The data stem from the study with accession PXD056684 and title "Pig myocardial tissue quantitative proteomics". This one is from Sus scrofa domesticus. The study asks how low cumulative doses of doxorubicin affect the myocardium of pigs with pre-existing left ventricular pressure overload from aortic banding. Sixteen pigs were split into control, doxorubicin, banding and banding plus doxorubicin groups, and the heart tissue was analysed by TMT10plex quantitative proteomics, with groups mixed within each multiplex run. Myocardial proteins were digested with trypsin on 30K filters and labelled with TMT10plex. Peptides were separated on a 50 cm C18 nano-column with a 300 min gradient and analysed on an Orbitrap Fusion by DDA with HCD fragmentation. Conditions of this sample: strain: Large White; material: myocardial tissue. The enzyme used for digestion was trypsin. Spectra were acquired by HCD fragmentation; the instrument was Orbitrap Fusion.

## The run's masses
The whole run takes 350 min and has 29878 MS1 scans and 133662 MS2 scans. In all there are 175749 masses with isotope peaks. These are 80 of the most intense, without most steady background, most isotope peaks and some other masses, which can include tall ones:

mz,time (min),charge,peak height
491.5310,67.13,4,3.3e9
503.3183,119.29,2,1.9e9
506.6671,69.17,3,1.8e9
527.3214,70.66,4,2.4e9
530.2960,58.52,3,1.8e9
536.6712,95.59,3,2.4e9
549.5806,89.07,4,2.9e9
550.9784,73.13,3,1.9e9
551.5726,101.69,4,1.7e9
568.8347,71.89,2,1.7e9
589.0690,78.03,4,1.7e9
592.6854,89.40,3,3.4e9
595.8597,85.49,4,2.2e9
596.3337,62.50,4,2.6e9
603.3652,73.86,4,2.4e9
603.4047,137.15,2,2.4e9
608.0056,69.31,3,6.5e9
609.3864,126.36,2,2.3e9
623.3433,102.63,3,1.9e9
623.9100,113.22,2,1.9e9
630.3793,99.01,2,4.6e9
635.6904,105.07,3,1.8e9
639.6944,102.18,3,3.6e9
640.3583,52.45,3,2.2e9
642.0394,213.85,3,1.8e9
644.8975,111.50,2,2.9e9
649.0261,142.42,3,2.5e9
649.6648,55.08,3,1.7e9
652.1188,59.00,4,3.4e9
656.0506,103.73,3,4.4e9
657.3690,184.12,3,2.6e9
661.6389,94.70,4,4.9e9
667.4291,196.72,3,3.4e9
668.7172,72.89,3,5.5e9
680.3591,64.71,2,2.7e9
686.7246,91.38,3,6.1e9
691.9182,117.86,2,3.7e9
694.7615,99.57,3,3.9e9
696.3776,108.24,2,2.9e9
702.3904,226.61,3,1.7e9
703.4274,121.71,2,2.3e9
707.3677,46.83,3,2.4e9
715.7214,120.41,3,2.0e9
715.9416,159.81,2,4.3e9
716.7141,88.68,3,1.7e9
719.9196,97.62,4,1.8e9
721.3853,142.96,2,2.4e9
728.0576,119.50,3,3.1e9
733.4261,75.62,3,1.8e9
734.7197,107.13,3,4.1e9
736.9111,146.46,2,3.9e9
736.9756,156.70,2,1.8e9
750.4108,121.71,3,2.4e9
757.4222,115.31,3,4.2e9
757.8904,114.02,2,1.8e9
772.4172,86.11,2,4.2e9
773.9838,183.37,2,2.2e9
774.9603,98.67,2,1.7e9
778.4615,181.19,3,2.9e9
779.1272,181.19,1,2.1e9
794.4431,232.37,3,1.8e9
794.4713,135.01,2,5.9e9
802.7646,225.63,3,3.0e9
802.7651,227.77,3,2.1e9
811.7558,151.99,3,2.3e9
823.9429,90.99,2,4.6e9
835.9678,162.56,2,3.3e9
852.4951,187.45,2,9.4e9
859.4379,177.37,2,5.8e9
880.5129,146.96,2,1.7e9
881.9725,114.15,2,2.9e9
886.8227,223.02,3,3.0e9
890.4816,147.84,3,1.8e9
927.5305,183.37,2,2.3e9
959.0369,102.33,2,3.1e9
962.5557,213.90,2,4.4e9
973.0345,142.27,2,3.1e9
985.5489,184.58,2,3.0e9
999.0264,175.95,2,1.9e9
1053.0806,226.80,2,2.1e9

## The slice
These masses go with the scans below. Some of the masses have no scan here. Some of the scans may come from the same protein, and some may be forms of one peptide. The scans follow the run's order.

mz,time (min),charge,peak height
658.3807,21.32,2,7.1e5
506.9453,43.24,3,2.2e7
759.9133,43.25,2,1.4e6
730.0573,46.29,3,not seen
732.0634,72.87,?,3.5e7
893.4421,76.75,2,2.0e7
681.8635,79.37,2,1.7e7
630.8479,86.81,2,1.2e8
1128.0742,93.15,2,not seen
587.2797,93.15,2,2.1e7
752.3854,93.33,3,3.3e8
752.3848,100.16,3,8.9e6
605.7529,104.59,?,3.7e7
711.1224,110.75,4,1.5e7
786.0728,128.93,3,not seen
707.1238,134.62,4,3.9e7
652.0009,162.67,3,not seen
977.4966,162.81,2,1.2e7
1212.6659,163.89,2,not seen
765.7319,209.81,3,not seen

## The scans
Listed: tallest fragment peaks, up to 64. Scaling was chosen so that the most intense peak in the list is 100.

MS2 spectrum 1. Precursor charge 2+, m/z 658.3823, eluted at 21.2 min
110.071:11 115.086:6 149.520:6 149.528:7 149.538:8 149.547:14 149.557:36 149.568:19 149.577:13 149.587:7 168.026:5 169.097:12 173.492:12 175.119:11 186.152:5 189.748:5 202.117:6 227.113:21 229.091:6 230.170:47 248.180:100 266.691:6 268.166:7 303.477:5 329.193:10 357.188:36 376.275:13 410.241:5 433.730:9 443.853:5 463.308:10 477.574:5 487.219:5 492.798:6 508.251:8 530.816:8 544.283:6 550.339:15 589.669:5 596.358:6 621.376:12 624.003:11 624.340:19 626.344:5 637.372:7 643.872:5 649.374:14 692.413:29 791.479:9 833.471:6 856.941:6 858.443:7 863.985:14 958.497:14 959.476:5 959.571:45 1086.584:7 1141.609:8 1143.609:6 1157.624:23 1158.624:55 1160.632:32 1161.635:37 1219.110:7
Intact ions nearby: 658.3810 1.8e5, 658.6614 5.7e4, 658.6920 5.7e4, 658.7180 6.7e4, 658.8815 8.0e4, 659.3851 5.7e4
Sequences that fit:
  (+42.01)-ASRPAVAASSK(+229.16), 99%
Assignments:
230.170 → intact tag
268.166 → int PAV
329.193 → a3
357.188 → b3
376.275 → y1
410.241 → int PAVAA
463.308 → y2
508.251 → b5-17
550.339 → y3
621.376 → y4
624.340 → b6
649.374 → precursor-18^2
692.413 → y5
791.479 → y6
959.571 → y8

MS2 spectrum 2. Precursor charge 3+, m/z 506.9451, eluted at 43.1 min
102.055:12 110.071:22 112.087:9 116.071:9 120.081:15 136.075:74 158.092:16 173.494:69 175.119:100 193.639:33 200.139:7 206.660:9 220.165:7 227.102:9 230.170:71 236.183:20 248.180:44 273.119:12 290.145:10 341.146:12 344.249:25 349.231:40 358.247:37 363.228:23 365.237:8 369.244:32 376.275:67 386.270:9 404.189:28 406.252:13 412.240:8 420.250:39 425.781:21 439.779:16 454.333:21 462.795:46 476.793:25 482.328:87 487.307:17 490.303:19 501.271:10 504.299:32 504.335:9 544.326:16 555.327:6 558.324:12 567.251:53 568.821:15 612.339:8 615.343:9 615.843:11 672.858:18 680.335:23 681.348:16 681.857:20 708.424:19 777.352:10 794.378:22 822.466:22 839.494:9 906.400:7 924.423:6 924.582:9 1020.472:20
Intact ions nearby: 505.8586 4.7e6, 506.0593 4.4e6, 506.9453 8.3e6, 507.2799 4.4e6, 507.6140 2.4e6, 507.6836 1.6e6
Sequences that fit:
  (+229.16)-RLPENLYNDR, 99%
Assignments:
102.055 → immonium E
112.087 → immonium R-17
136.075 → immonium Y
158.092 → y1-17
175.119 → y1
193.639 → b1^2
227.102 → int PE
230.170 → intact tag
273.119 → y2-17
290.145 → y2
341.146 → int PEN
363.228 → b4^2
386.270 → b1
404.189 → y3
420.250 → b5^2
476.793 → b6^2
482.328 → b2-17
501.271 → precursor-17^3
558.324 → b7^2
567.251 → y4
615.343 → b8^2
615.843 → b8^2+i
672.858 → b9^2
680.335 → y5
708.424 → b4-17
777.352 → y6-17
794.378 → y6
822.466 → b5-17
839.494 → b5
906.400 → y7-17
1020.472 → y8

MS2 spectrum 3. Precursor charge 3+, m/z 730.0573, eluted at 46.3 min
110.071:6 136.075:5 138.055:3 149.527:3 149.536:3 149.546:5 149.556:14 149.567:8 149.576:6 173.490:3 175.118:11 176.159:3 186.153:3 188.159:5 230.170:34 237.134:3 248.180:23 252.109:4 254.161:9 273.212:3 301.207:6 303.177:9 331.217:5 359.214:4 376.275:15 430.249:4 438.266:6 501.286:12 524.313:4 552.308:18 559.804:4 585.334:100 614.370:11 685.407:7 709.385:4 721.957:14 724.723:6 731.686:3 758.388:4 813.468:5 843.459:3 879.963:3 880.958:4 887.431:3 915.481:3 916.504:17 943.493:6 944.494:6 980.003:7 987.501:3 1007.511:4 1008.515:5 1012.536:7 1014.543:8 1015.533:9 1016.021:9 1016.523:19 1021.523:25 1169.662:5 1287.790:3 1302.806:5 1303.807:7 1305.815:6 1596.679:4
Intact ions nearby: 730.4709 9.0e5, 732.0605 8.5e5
Sequences that fit:
  (+229.16)-EAALAQQEEEK(+229.16)AEQR, 99%
Assignments:
175.118 → y1
230.170 → intact tag
303.177 → y2
331.217 → a1
359.214 → b1
430.249 → b2
501.286 → b3
559.804 → y7^2
614.370 → b4
685.407 → b5
813.468 → b6
843.459 → b11^2
879.963 → y13^2
915.481 → y14^2
943.493 → b13^2

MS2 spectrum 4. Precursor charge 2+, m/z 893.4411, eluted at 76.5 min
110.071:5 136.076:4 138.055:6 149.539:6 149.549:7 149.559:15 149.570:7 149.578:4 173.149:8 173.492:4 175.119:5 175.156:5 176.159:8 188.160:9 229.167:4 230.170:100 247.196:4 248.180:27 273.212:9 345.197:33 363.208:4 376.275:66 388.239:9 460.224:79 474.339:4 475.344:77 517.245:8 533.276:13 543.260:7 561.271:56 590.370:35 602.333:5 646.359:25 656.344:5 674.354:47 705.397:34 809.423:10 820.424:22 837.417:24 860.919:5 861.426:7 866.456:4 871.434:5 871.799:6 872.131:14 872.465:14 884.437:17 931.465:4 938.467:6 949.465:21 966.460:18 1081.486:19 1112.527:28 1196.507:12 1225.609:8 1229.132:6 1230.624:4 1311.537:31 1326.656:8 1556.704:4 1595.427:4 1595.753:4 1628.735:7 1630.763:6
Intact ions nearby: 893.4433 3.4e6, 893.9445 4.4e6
Sequences that fit:
  (+229.16)-DDTIYEDDDVK(+229.16), 99%
Assignments:
136.076 → immonium Y
230.170 → intact tag
345.197 → b1
376.275 → y1
460.224 → b2
475.344 → y2
533.276 → a3
543.260 → b3-18
561.271 → b3
590.370 → y3
646.359 → a4
656.344 → b4-18
674.354 → b4
705.397 → y4
809.423 → a5
820.424 → y5
837.417 → b5
884.437 → precursor-18^2
938.467 → a6
949.465 → y6
966.460 → b6
1081.486 → b7
1112.527 → y7
1196.507 → b8
1225.609 → y8
1311.537 → b9
1326.656 → y9

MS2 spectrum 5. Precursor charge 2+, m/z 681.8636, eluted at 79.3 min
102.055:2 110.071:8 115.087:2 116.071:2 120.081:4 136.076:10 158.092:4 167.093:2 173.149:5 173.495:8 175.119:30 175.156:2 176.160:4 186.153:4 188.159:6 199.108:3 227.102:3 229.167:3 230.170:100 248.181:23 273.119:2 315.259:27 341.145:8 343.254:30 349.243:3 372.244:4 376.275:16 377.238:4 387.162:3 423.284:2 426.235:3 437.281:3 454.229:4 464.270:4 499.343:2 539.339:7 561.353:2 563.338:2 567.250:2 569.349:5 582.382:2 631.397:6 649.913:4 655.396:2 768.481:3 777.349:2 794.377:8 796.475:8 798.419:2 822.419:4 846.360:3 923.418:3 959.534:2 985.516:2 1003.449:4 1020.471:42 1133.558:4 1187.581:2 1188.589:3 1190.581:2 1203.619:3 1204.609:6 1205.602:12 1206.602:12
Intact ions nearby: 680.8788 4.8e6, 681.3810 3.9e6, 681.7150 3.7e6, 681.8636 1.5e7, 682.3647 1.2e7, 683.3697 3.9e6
Relative to scan 2, the neutral mass is about 156.10 Da lighter. The peaks in common include scan 2's y1, y4, y6 and y8.
Sequences that fit:
  (+229.16)-LPENLYNDR, 99%
Assignments:
102.055 → immonium E
136.076 → immonium Y
158.092 → y1-17
175.119 → y1
230.170 → intact tag
273.119 → y2-17
315.259 → a1
341.145 → int PEN
343.254 → b1
387.162 → y3-17
454.229 → int PENL
567.250 → y4
569.349 → b3
768.481 → a5
777.349 → y6-17
794.377 → y6
796.475 → b5
923.418 → y7
959.534 → b6
1003.449 → y8-17
1020.471 → y8

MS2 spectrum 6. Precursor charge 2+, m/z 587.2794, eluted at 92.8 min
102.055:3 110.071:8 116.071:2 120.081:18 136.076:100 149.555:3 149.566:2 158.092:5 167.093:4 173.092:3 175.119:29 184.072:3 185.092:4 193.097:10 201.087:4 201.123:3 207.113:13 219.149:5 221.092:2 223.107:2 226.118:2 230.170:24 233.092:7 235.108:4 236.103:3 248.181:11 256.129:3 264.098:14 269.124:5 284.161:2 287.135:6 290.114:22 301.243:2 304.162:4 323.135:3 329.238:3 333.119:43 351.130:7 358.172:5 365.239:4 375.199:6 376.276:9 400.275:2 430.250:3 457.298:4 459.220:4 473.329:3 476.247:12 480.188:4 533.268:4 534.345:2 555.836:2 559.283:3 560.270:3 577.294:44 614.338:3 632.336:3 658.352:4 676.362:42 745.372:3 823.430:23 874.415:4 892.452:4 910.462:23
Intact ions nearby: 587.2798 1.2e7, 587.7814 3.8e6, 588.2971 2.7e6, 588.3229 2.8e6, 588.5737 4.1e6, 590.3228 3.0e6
Sequences that fit: unassigned

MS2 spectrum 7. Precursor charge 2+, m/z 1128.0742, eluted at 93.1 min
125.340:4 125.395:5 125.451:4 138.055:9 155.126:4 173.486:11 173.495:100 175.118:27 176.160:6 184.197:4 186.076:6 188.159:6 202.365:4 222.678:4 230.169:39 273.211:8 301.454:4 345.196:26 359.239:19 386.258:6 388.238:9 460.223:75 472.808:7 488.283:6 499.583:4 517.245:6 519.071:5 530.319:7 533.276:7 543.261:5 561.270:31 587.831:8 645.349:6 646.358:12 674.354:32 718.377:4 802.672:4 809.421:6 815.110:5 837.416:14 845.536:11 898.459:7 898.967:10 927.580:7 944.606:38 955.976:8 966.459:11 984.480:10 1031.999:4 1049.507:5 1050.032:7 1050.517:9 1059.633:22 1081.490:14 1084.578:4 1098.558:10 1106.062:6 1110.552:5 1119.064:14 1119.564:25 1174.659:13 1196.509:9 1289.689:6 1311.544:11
Against scan 4, the neutral mass is about 469.27 Da heavier. The peaks in common include scan 4's b2, b3, b4, b5, b6, b7, b8 and b9. Moved by the same mass: that scan's y1 to 845.536 (y5 here), y2 to 944.606 (y6 here), y3 to 1059.633 (y7 here), y4 to 1174.659 (y8 here), y5 to 1289.689 (y9 here).
Sequences that fit:
  (+229.16)-DDTIYEDDDVK(+229.16)EAIR, 99%
Assignments:
175.118 → y1
230.169 → intact tag
345.196 → b1
359.239 → y3
460.223 → b2
488.283 → y4
530.319 → y7^2
533.276 → a3
543.261 → b3-18
561.270 → b3
587.831 → y8^2
645.349 → y9^2
646.358 → a4
674.354 → b4
809.421 → a5
837.416 → b5
845.536 → y5
898.459 → y13^2
898.967 → y13^2+i
927.580 → y6-17
944.606 → y6
955.976 → y14^2
966.459 → b6
984.480 → b13^2
1059.633 → y7
1081.490 → b7
1119.064 → precursor-18^2
1119.564 → precursor-17^2
1174.659 → y8
1196.509 → b8
1289.689 → y9
1311.544 → b9

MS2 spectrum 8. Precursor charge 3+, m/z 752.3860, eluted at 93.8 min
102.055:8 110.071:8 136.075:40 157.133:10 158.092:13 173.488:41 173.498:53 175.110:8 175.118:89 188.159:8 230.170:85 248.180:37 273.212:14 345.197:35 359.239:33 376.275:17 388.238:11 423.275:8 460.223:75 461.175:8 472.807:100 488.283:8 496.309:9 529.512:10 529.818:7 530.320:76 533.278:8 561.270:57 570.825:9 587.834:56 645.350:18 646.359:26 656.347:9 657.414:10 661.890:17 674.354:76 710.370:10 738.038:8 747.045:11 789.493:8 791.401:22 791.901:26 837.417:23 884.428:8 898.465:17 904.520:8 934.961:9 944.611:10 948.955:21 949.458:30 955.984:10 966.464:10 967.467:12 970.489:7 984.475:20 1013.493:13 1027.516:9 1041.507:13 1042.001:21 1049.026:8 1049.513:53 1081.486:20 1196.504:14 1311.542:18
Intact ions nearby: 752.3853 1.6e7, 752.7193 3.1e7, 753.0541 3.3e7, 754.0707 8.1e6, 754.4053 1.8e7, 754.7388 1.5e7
The same neutral mass as scan 7, in a different charge state. The peaks in common include that scan's y3, y4, y6, y7^2, y8^2, y9^2, y13^2 and y14^2.
Sequences that fit:
  (+229.16)-DDTIYEDDDVK(+229.16)EAIR, 99%
Assignments:
102.055 → immonium E
136.075 → immonium Y
158.092 → y1-17
175.118 → y1
230.170 → intact tag
345.197 → b1
359.239 → y3
423.275 → y5^2
460.223 → b2
472.807 → y6^2
488.283 → y4
530.320 → y7^2
533.278 → a3
561.270 → b3
587.834 → y8^2
645.350 → y9^2
646.359 → a4
656.347 → b4-18
657.414 → int VK(+229.16)EA
674.354 → b4
791.401 → y11^2
791.901 → y11^2+i
837.417 → b5
884.428 → b11^2
898.465 → y13^2
944.611 → y6
948.955 → b12^2
949.458 → b12^2+i
955.984 → y14^2
966.464 → b6
967.467 → b6+i
984.475 → b13^2
1081.486 → b7
1196.504 → b8
1311.542 → b9

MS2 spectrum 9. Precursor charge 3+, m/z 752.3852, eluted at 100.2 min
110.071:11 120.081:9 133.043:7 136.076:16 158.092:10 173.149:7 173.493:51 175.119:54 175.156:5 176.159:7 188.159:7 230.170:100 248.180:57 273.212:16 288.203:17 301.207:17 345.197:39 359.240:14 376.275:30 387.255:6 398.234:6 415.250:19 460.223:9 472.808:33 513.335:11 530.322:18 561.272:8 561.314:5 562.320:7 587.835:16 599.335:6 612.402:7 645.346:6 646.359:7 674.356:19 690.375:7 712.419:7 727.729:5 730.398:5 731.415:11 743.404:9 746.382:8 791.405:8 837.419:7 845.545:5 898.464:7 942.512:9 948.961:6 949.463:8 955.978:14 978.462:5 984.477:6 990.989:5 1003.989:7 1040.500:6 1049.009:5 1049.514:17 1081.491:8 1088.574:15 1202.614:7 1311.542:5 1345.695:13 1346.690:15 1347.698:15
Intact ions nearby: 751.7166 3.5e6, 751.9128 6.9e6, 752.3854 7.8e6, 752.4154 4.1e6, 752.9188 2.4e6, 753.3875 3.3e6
Same neutral mass as scan 7, at another charge, but 7 min later. Recurring here: scan 7's y1, y3, y5, y7^2, y8^2, y9^2, y13^2 and y14^2.
Sequences that fit:
  (+229.16)-DDTIYEDDDVK(+229.16)EAIR, 99%
Assignments:
136.076 → immonium Y
158.092 → y1-17
175.119 → y1
230.170 → intact tag
288.203 → y2
345.197 → b1
359.240 → y3
460.223 → b2
472.808 → y6^2
530.322 → y7^2
561.272 → b3
587.835 → y8^2
645.346 → y9^2
646.359 → a4
674.356 → b4
746.382 → precursor-18^3
791.405 → y11^2
837.419 → b5
845.545 → y5
898.464 → y13^2
948.961 → b12^2
949.463 → b12^2+i
955.978 → y14^2
984.477 → b13^2
1081.491 → b7
1311.542 → b9

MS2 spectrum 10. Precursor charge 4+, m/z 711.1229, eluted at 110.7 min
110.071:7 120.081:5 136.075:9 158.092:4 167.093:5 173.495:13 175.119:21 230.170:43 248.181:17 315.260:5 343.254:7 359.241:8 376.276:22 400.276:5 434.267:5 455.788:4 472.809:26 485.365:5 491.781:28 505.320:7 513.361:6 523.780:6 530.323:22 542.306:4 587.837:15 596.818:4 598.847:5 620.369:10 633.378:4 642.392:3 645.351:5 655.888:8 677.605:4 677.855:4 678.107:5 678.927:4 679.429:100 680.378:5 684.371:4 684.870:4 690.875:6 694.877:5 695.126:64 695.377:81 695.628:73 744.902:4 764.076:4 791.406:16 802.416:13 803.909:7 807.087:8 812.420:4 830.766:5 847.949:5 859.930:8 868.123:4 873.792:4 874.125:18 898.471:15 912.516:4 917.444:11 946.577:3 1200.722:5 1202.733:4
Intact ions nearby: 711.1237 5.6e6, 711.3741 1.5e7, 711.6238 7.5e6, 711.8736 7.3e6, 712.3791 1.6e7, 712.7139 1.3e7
Relative to scan 8, the neutral mass is about 586.33 Da heavier. The peaks in common include scan 8's y1, y3, y6^2, y7^2, y8^2, y9^2, y11^2 and y13^2.
Sequences that fit:
  (+229.16)-LGLM(+15.99)RDDTIYEDDDVK(+229.16)EAIR, 99%
Assignments:
136.075 → immonium Y
158.092 → y1-17
175.119 → y1
230.170 → intact tag
315.260 → a1
343.254 → b1
359.241 → y3
400.276 → b2
472.809 → y6^2
485.365 → a3
513.361 → b3
523.780 → b7^2
530.323 → y7^2
587.837 → y8^2
642.392 → b4-18
645.351 → y9^2
695.126 → precursor-64^4
695.377 → precursor-64^4+i
695.628 → precursor-64^4+2i
791.406 → y11^2
847.949 → y12^2
898.471 → y13^2

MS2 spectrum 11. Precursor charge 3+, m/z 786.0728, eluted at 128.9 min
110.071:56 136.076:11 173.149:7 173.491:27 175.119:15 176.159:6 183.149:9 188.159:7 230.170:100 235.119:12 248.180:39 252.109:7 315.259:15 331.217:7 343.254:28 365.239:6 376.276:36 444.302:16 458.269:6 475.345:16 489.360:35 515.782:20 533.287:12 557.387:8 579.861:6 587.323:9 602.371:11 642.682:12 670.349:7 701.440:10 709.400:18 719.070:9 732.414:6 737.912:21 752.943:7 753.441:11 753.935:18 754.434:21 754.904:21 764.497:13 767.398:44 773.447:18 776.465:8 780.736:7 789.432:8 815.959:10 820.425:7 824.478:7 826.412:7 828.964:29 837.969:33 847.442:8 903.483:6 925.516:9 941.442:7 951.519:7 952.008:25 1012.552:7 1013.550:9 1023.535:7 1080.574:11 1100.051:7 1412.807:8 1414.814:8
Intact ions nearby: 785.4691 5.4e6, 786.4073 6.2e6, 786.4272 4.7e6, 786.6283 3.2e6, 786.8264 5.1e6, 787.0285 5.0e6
Relative to scan 4, this peptide measures about 570.33 Da heavier. Shared peaks include that scan's y1, y2 and y5.
Sequences that fit:
  (+229.16)-LGLMRDDTIYEDDDVK(+229.16), 90%
Assignments:
136.076 → immonium Y
230.170 → intact tag
315.259 → a1
343.254 → b1
376.276 → y1
458.269 → b6^2
475.345 → y2
515.782 → b7^2
820.425 → y5
826.412 → b12^2
941.442 → b14^2
1012.552 → b7-18
1013.550 → b7-18+i
Likely co-fragmented peptide: (+229.16)-LTISGTYDLK(+229.16), 2+, precursor 784.97. Ions: b2 444.302, y2 489.360, b3 557.387, b5 701.440, y6 925.516, b8 1080.574

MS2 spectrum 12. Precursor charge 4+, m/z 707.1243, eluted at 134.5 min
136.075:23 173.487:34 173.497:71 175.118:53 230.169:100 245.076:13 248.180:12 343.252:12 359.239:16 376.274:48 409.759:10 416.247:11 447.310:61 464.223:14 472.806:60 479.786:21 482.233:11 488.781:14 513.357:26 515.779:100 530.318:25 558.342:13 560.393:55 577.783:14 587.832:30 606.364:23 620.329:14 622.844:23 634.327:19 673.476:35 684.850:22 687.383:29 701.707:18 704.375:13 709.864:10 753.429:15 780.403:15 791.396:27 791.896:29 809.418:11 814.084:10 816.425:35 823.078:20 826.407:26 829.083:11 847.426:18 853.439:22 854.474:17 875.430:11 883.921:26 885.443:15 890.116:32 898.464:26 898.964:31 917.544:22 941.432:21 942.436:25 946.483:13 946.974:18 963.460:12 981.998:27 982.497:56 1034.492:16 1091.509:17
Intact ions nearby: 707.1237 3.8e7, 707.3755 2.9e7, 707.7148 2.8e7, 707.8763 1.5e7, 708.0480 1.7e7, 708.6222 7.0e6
Against scan 10, this peptide measures about 15.99 Da lighter. Shared peaks include scan 10's b3, y1, y3, y6^2, y7^2, y8^2, y11^2 and y13^2. Shifted by that mass, divided by the ion's charge: that scan's b7^2 to 515.779.
Sequences that fit:
  (+229.16)-LGLMRDDTIYEDDDVK(+229.16)EAIR, 99%
Assignments:
136.075 → immonium Y
175.118 → y1
230.169 → intact tag
343.252 → b1
359.239 → y3
472.806 → y6^2
513.357 → b3
515.779 → b7^2
530.318 → y7^2
558.342 → int K(+229.16)EA
587.832 → y8^2
622.844 → b9^2
687.383 → int DDVK(+229.16)
704.375 → b10^2
709.864 → y10^2
791.396 → y11^2
791.896 → y11^2+i
823.078 → b17^3
826.407 → b12^2
883.921 → b13^2
898.464 → y13^2
898.964 → y13^2+i
941.432 → b14^2
946.974 → y14-18^2

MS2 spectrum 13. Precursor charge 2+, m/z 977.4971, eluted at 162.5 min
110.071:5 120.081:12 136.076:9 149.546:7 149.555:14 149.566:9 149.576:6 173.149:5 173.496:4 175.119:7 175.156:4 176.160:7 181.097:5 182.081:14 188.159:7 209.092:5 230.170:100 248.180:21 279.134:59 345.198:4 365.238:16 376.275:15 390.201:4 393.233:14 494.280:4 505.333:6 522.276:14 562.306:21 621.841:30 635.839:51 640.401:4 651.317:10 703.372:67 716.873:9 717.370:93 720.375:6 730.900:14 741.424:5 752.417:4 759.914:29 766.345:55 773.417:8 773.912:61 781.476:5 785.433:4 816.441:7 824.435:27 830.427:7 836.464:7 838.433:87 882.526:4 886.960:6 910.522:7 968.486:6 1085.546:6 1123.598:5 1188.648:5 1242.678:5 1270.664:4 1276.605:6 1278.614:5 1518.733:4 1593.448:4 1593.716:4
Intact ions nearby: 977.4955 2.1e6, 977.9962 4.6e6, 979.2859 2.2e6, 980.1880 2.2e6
Sequences that fit:
  (+229.16)-YEEDK(+229.16)FYLEPY, 99%
Assignments:
120.081 → immonium F
136.076 → immonium Y
182.081 → y1
230.170 → intact tag
279.134 → y2
365.238 → a1
393.233 → b1
494.280 → a2
505.333 → int K(+229.16)F
522.276 → b2
562.306 → b5^2
635.839 → b6^2
651.317 → b3
717.370 → b7^2
766.345 → b4
773.912 → b8^2
781.476 → int K(+229.16)FYL
838.433 → b9^2
886.960 → b10^2
968.486 → precursor-18^2
1123.598 → b5
1188.648 → y7
1242.678 → a6
1270.664 → b6

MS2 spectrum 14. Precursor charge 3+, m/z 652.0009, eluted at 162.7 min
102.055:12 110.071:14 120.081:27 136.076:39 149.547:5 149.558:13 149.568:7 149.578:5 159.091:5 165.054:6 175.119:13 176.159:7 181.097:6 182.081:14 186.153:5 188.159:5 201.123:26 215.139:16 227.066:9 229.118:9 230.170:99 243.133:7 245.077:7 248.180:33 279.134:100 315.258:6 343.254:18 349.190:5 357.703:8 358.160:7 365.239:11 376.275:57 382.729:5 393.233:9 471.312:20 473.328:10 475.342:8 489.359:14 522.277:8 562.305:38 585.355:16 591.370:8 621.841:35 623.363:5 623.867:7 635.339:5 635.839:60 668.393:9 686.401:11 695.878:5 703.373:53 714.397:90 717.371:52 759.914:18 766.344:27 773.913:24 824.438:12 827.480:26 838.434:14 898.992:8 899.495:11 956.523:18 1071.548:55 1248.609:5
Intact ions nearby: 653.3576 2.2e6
The same neutral mass as scan 13, in a different charge state and at about the same time. Recurring here: scan 13's b4, b5^2, b6^2, b7^2, b8^2, b9^2, y1 and y2.
Sequences that fit:
  (+229.16)-YEEDK(+229.16)FYLEPY, 99%
Assignments:
102.055 → immonium E
120.081 → immonium F
136.076 → immonium Y
182.081 → y1
230.170 → intact tag
279.134 → y2
365.239 → a1
393.233 → b1
522.277 → b2
562.305 → b5^2
635.839 → b6^2
668.393 → int K(+229.16)FY
717.371 → b7^2
766.344 → b4
773.913 → b8^2
838.434 → b9^2

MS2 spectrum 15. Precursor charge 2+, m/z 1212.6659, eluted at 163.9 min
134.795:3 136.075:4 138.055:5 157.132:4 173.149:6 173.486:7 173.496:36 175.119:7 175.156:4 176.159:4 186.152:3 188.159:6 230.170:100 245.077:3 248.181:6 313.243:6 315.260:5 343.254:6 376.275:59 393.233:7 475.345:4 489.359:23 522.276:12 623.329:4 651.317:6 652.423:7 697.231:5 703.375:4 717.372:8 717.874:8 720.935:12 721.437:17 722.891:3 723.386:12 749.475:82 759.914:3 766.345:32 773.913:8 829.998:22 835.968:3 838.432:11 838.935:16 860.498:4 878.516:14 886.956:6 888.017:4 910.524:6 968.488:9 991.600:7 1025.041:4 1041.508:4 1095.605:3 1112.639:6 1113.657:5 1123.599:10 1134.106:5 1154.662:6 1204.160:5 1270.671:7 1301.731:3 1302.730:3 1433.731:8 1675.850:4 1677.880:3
Compared with scan 14, the neutral mass is about 470.34 Da heavier. Shared peaks include that scan's b1, b2, b4, b7^2, b8^2 and b9^2. Moved by the same mass: scan 14's y1 to 652.423 (y3 here), y2 to 749.475 (y4 here).
Sequences that fit:
  (+229.16)-YEEDK(+229.16)FYLEPYLK(+229.16), 99%
Assignments:
136.075 → immonium Y
230.170 → intact tag
245.077 → int ED
376.275 → y1
393.233 → b1
489.359 → y2
522.276 → b2
623.329 → a3
651.317 → b3
652.423 → y3
717.372 → b7^2
717.874 → b7^2+i
749.475 → y4
766.345 → b4
773.913 → b8^2
829.998 → y9^2
838.432 → b9^2
838.935 → b9^2+i
860.498 → y5-18
878.516 → y5
886.956 → b10^2
968.488 → b11^2
991.600 → y6
1025.041 → b12^2
1095.605 → a5
1123.599 → b5
1154.662 → y7
1204.160 → precursor-17^2
1270.671 → b6
1301.731 → y8
1302.730 → y8+i
1433.731 → b7
1675.850 → b9

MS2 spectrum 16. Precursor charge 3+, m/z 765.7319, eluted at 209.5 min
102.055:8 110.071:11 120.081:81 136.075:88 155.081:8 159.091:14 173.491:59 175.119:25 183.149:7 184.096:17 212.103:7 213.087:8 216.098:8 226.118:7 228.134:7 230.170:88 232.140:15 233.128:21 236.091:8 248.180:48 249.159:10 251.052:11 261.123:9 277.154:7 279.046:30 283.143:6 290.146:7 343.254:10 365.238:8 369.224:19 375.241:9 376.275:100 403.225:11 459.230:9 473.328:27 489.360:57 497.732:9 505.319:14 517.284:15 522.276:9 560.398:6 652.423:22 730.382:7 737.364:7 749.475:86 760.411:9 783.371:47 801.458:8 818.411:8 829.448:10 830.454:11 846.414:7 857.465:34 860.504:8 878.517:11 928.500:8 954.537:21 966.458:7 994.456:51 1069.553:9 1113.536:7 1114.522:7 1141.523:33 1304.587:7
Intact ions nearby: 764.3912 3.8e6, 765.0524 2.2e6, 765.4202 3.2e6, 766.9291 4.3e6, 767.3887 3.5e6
Relative to scan 15, the neutral mass is about 129.14 Da lighter. Recurring here: that scan's b2, y1, y2, y3, y4 and y5. Shifted by that mass: that scan's b5 to 994.456, b6 to 1141.523, b7 to 1304.587.
Sequences that fit:
  (+229.16)-YEEDK(+100.02)FYLEPYLK(+229.16), 90%
Assignments:
102.055 → immonium E
120.081 → immonium F
136.075 → immonium Y
230.170 → intact tag
233.128 → int PY-28
249.159 → int YL-28
261.123 → int PY
277.154 → int YL
365.238 → a1
375.241 → y4^2
376.275 → y1
489.360 → y2
497.732 → b5^2
522.276 → b2
652.423 → y3
749.475 → y4
860.504 → y5-18
878.517 → y5
966.458 → a5
994.456 → b5
1113.536 → a6
1141.523 → b6
1304.587 → b7

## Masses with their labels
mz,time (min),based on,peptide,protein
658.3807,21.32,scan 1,(+42.01)-ASRPAVAASSK(+229.16),UQCRB
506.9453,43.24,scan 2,(+229.16)-RLPENLYNDR,UQCRB
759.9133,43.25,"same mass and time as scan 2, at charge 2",(+229.16)-RLPENLYNDR,UQCRB
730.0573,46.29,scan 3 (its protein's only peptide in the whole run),(+229.16)-EAALAQQEEEK(+229.16)AEQR,"Spliceosome associated factor 3, U4/U6 recycling protein (A0A8D0TTQ9) (rests on one peptide)"
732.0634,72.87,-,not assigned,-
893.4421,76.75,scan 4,(+229.16)-DDTIYEDDDVK(+229.16),UQCRB
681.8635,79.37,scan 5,(+229.16)-LPENLYNDR,UQCRB
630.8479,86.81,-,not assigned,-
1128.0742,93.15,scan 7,(+229.16)-DDTIYEDDDVK(+229.16)EAIR,UQCRB
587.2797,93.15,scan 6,not assigned,-
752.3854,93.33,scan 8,(+229.16)-DDTIYEDDDVK(+229.16)EAIR,UQCRB
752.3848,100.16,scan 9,(+229.16)-DDTIYEDDDVK(+229.16)EAIR,UQCRB
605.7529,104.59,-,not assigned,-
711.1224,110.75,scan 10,(+229.16)-LGLM(+15.99)RDDTIYEDDDVK(+229.16)EAIR,UQCRB
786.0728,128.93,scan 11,(+229.16)-LGLMRDDTIYEDDDVK(+229.16),UQCRB
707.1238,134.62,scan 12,(+229.16)-LGLMRDDTIYEDDDVK(+229.16)EAIR,UQCRB
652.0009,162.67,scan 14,(+229.16)-YEEDK(+229.16)FYLEPY,UQCRB
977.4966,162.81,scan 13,(+229.16)-YEEDK(+229.16)FYLEPY,UQCRB
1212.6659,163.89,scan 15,(+229.16)-YEEDK(+229.16)FYLEPYLK(+229.16),UQCRB
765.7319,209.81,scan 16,(+229.16)-YEEDK(+100.02)FYLEPYLK(+229.16),UQCRB

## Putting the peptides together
- Scans 1, 2, 4, 5, 7, 8, 9, 10, 11, 12, 13, 14, 15 and 16: 9 peptides of Cytochrome b-c1 complex subunit 7 (UQCRB, A0A4X1U2M7). These scans cover residues 2-12, 30-59 and 84-96 of its 111 residues.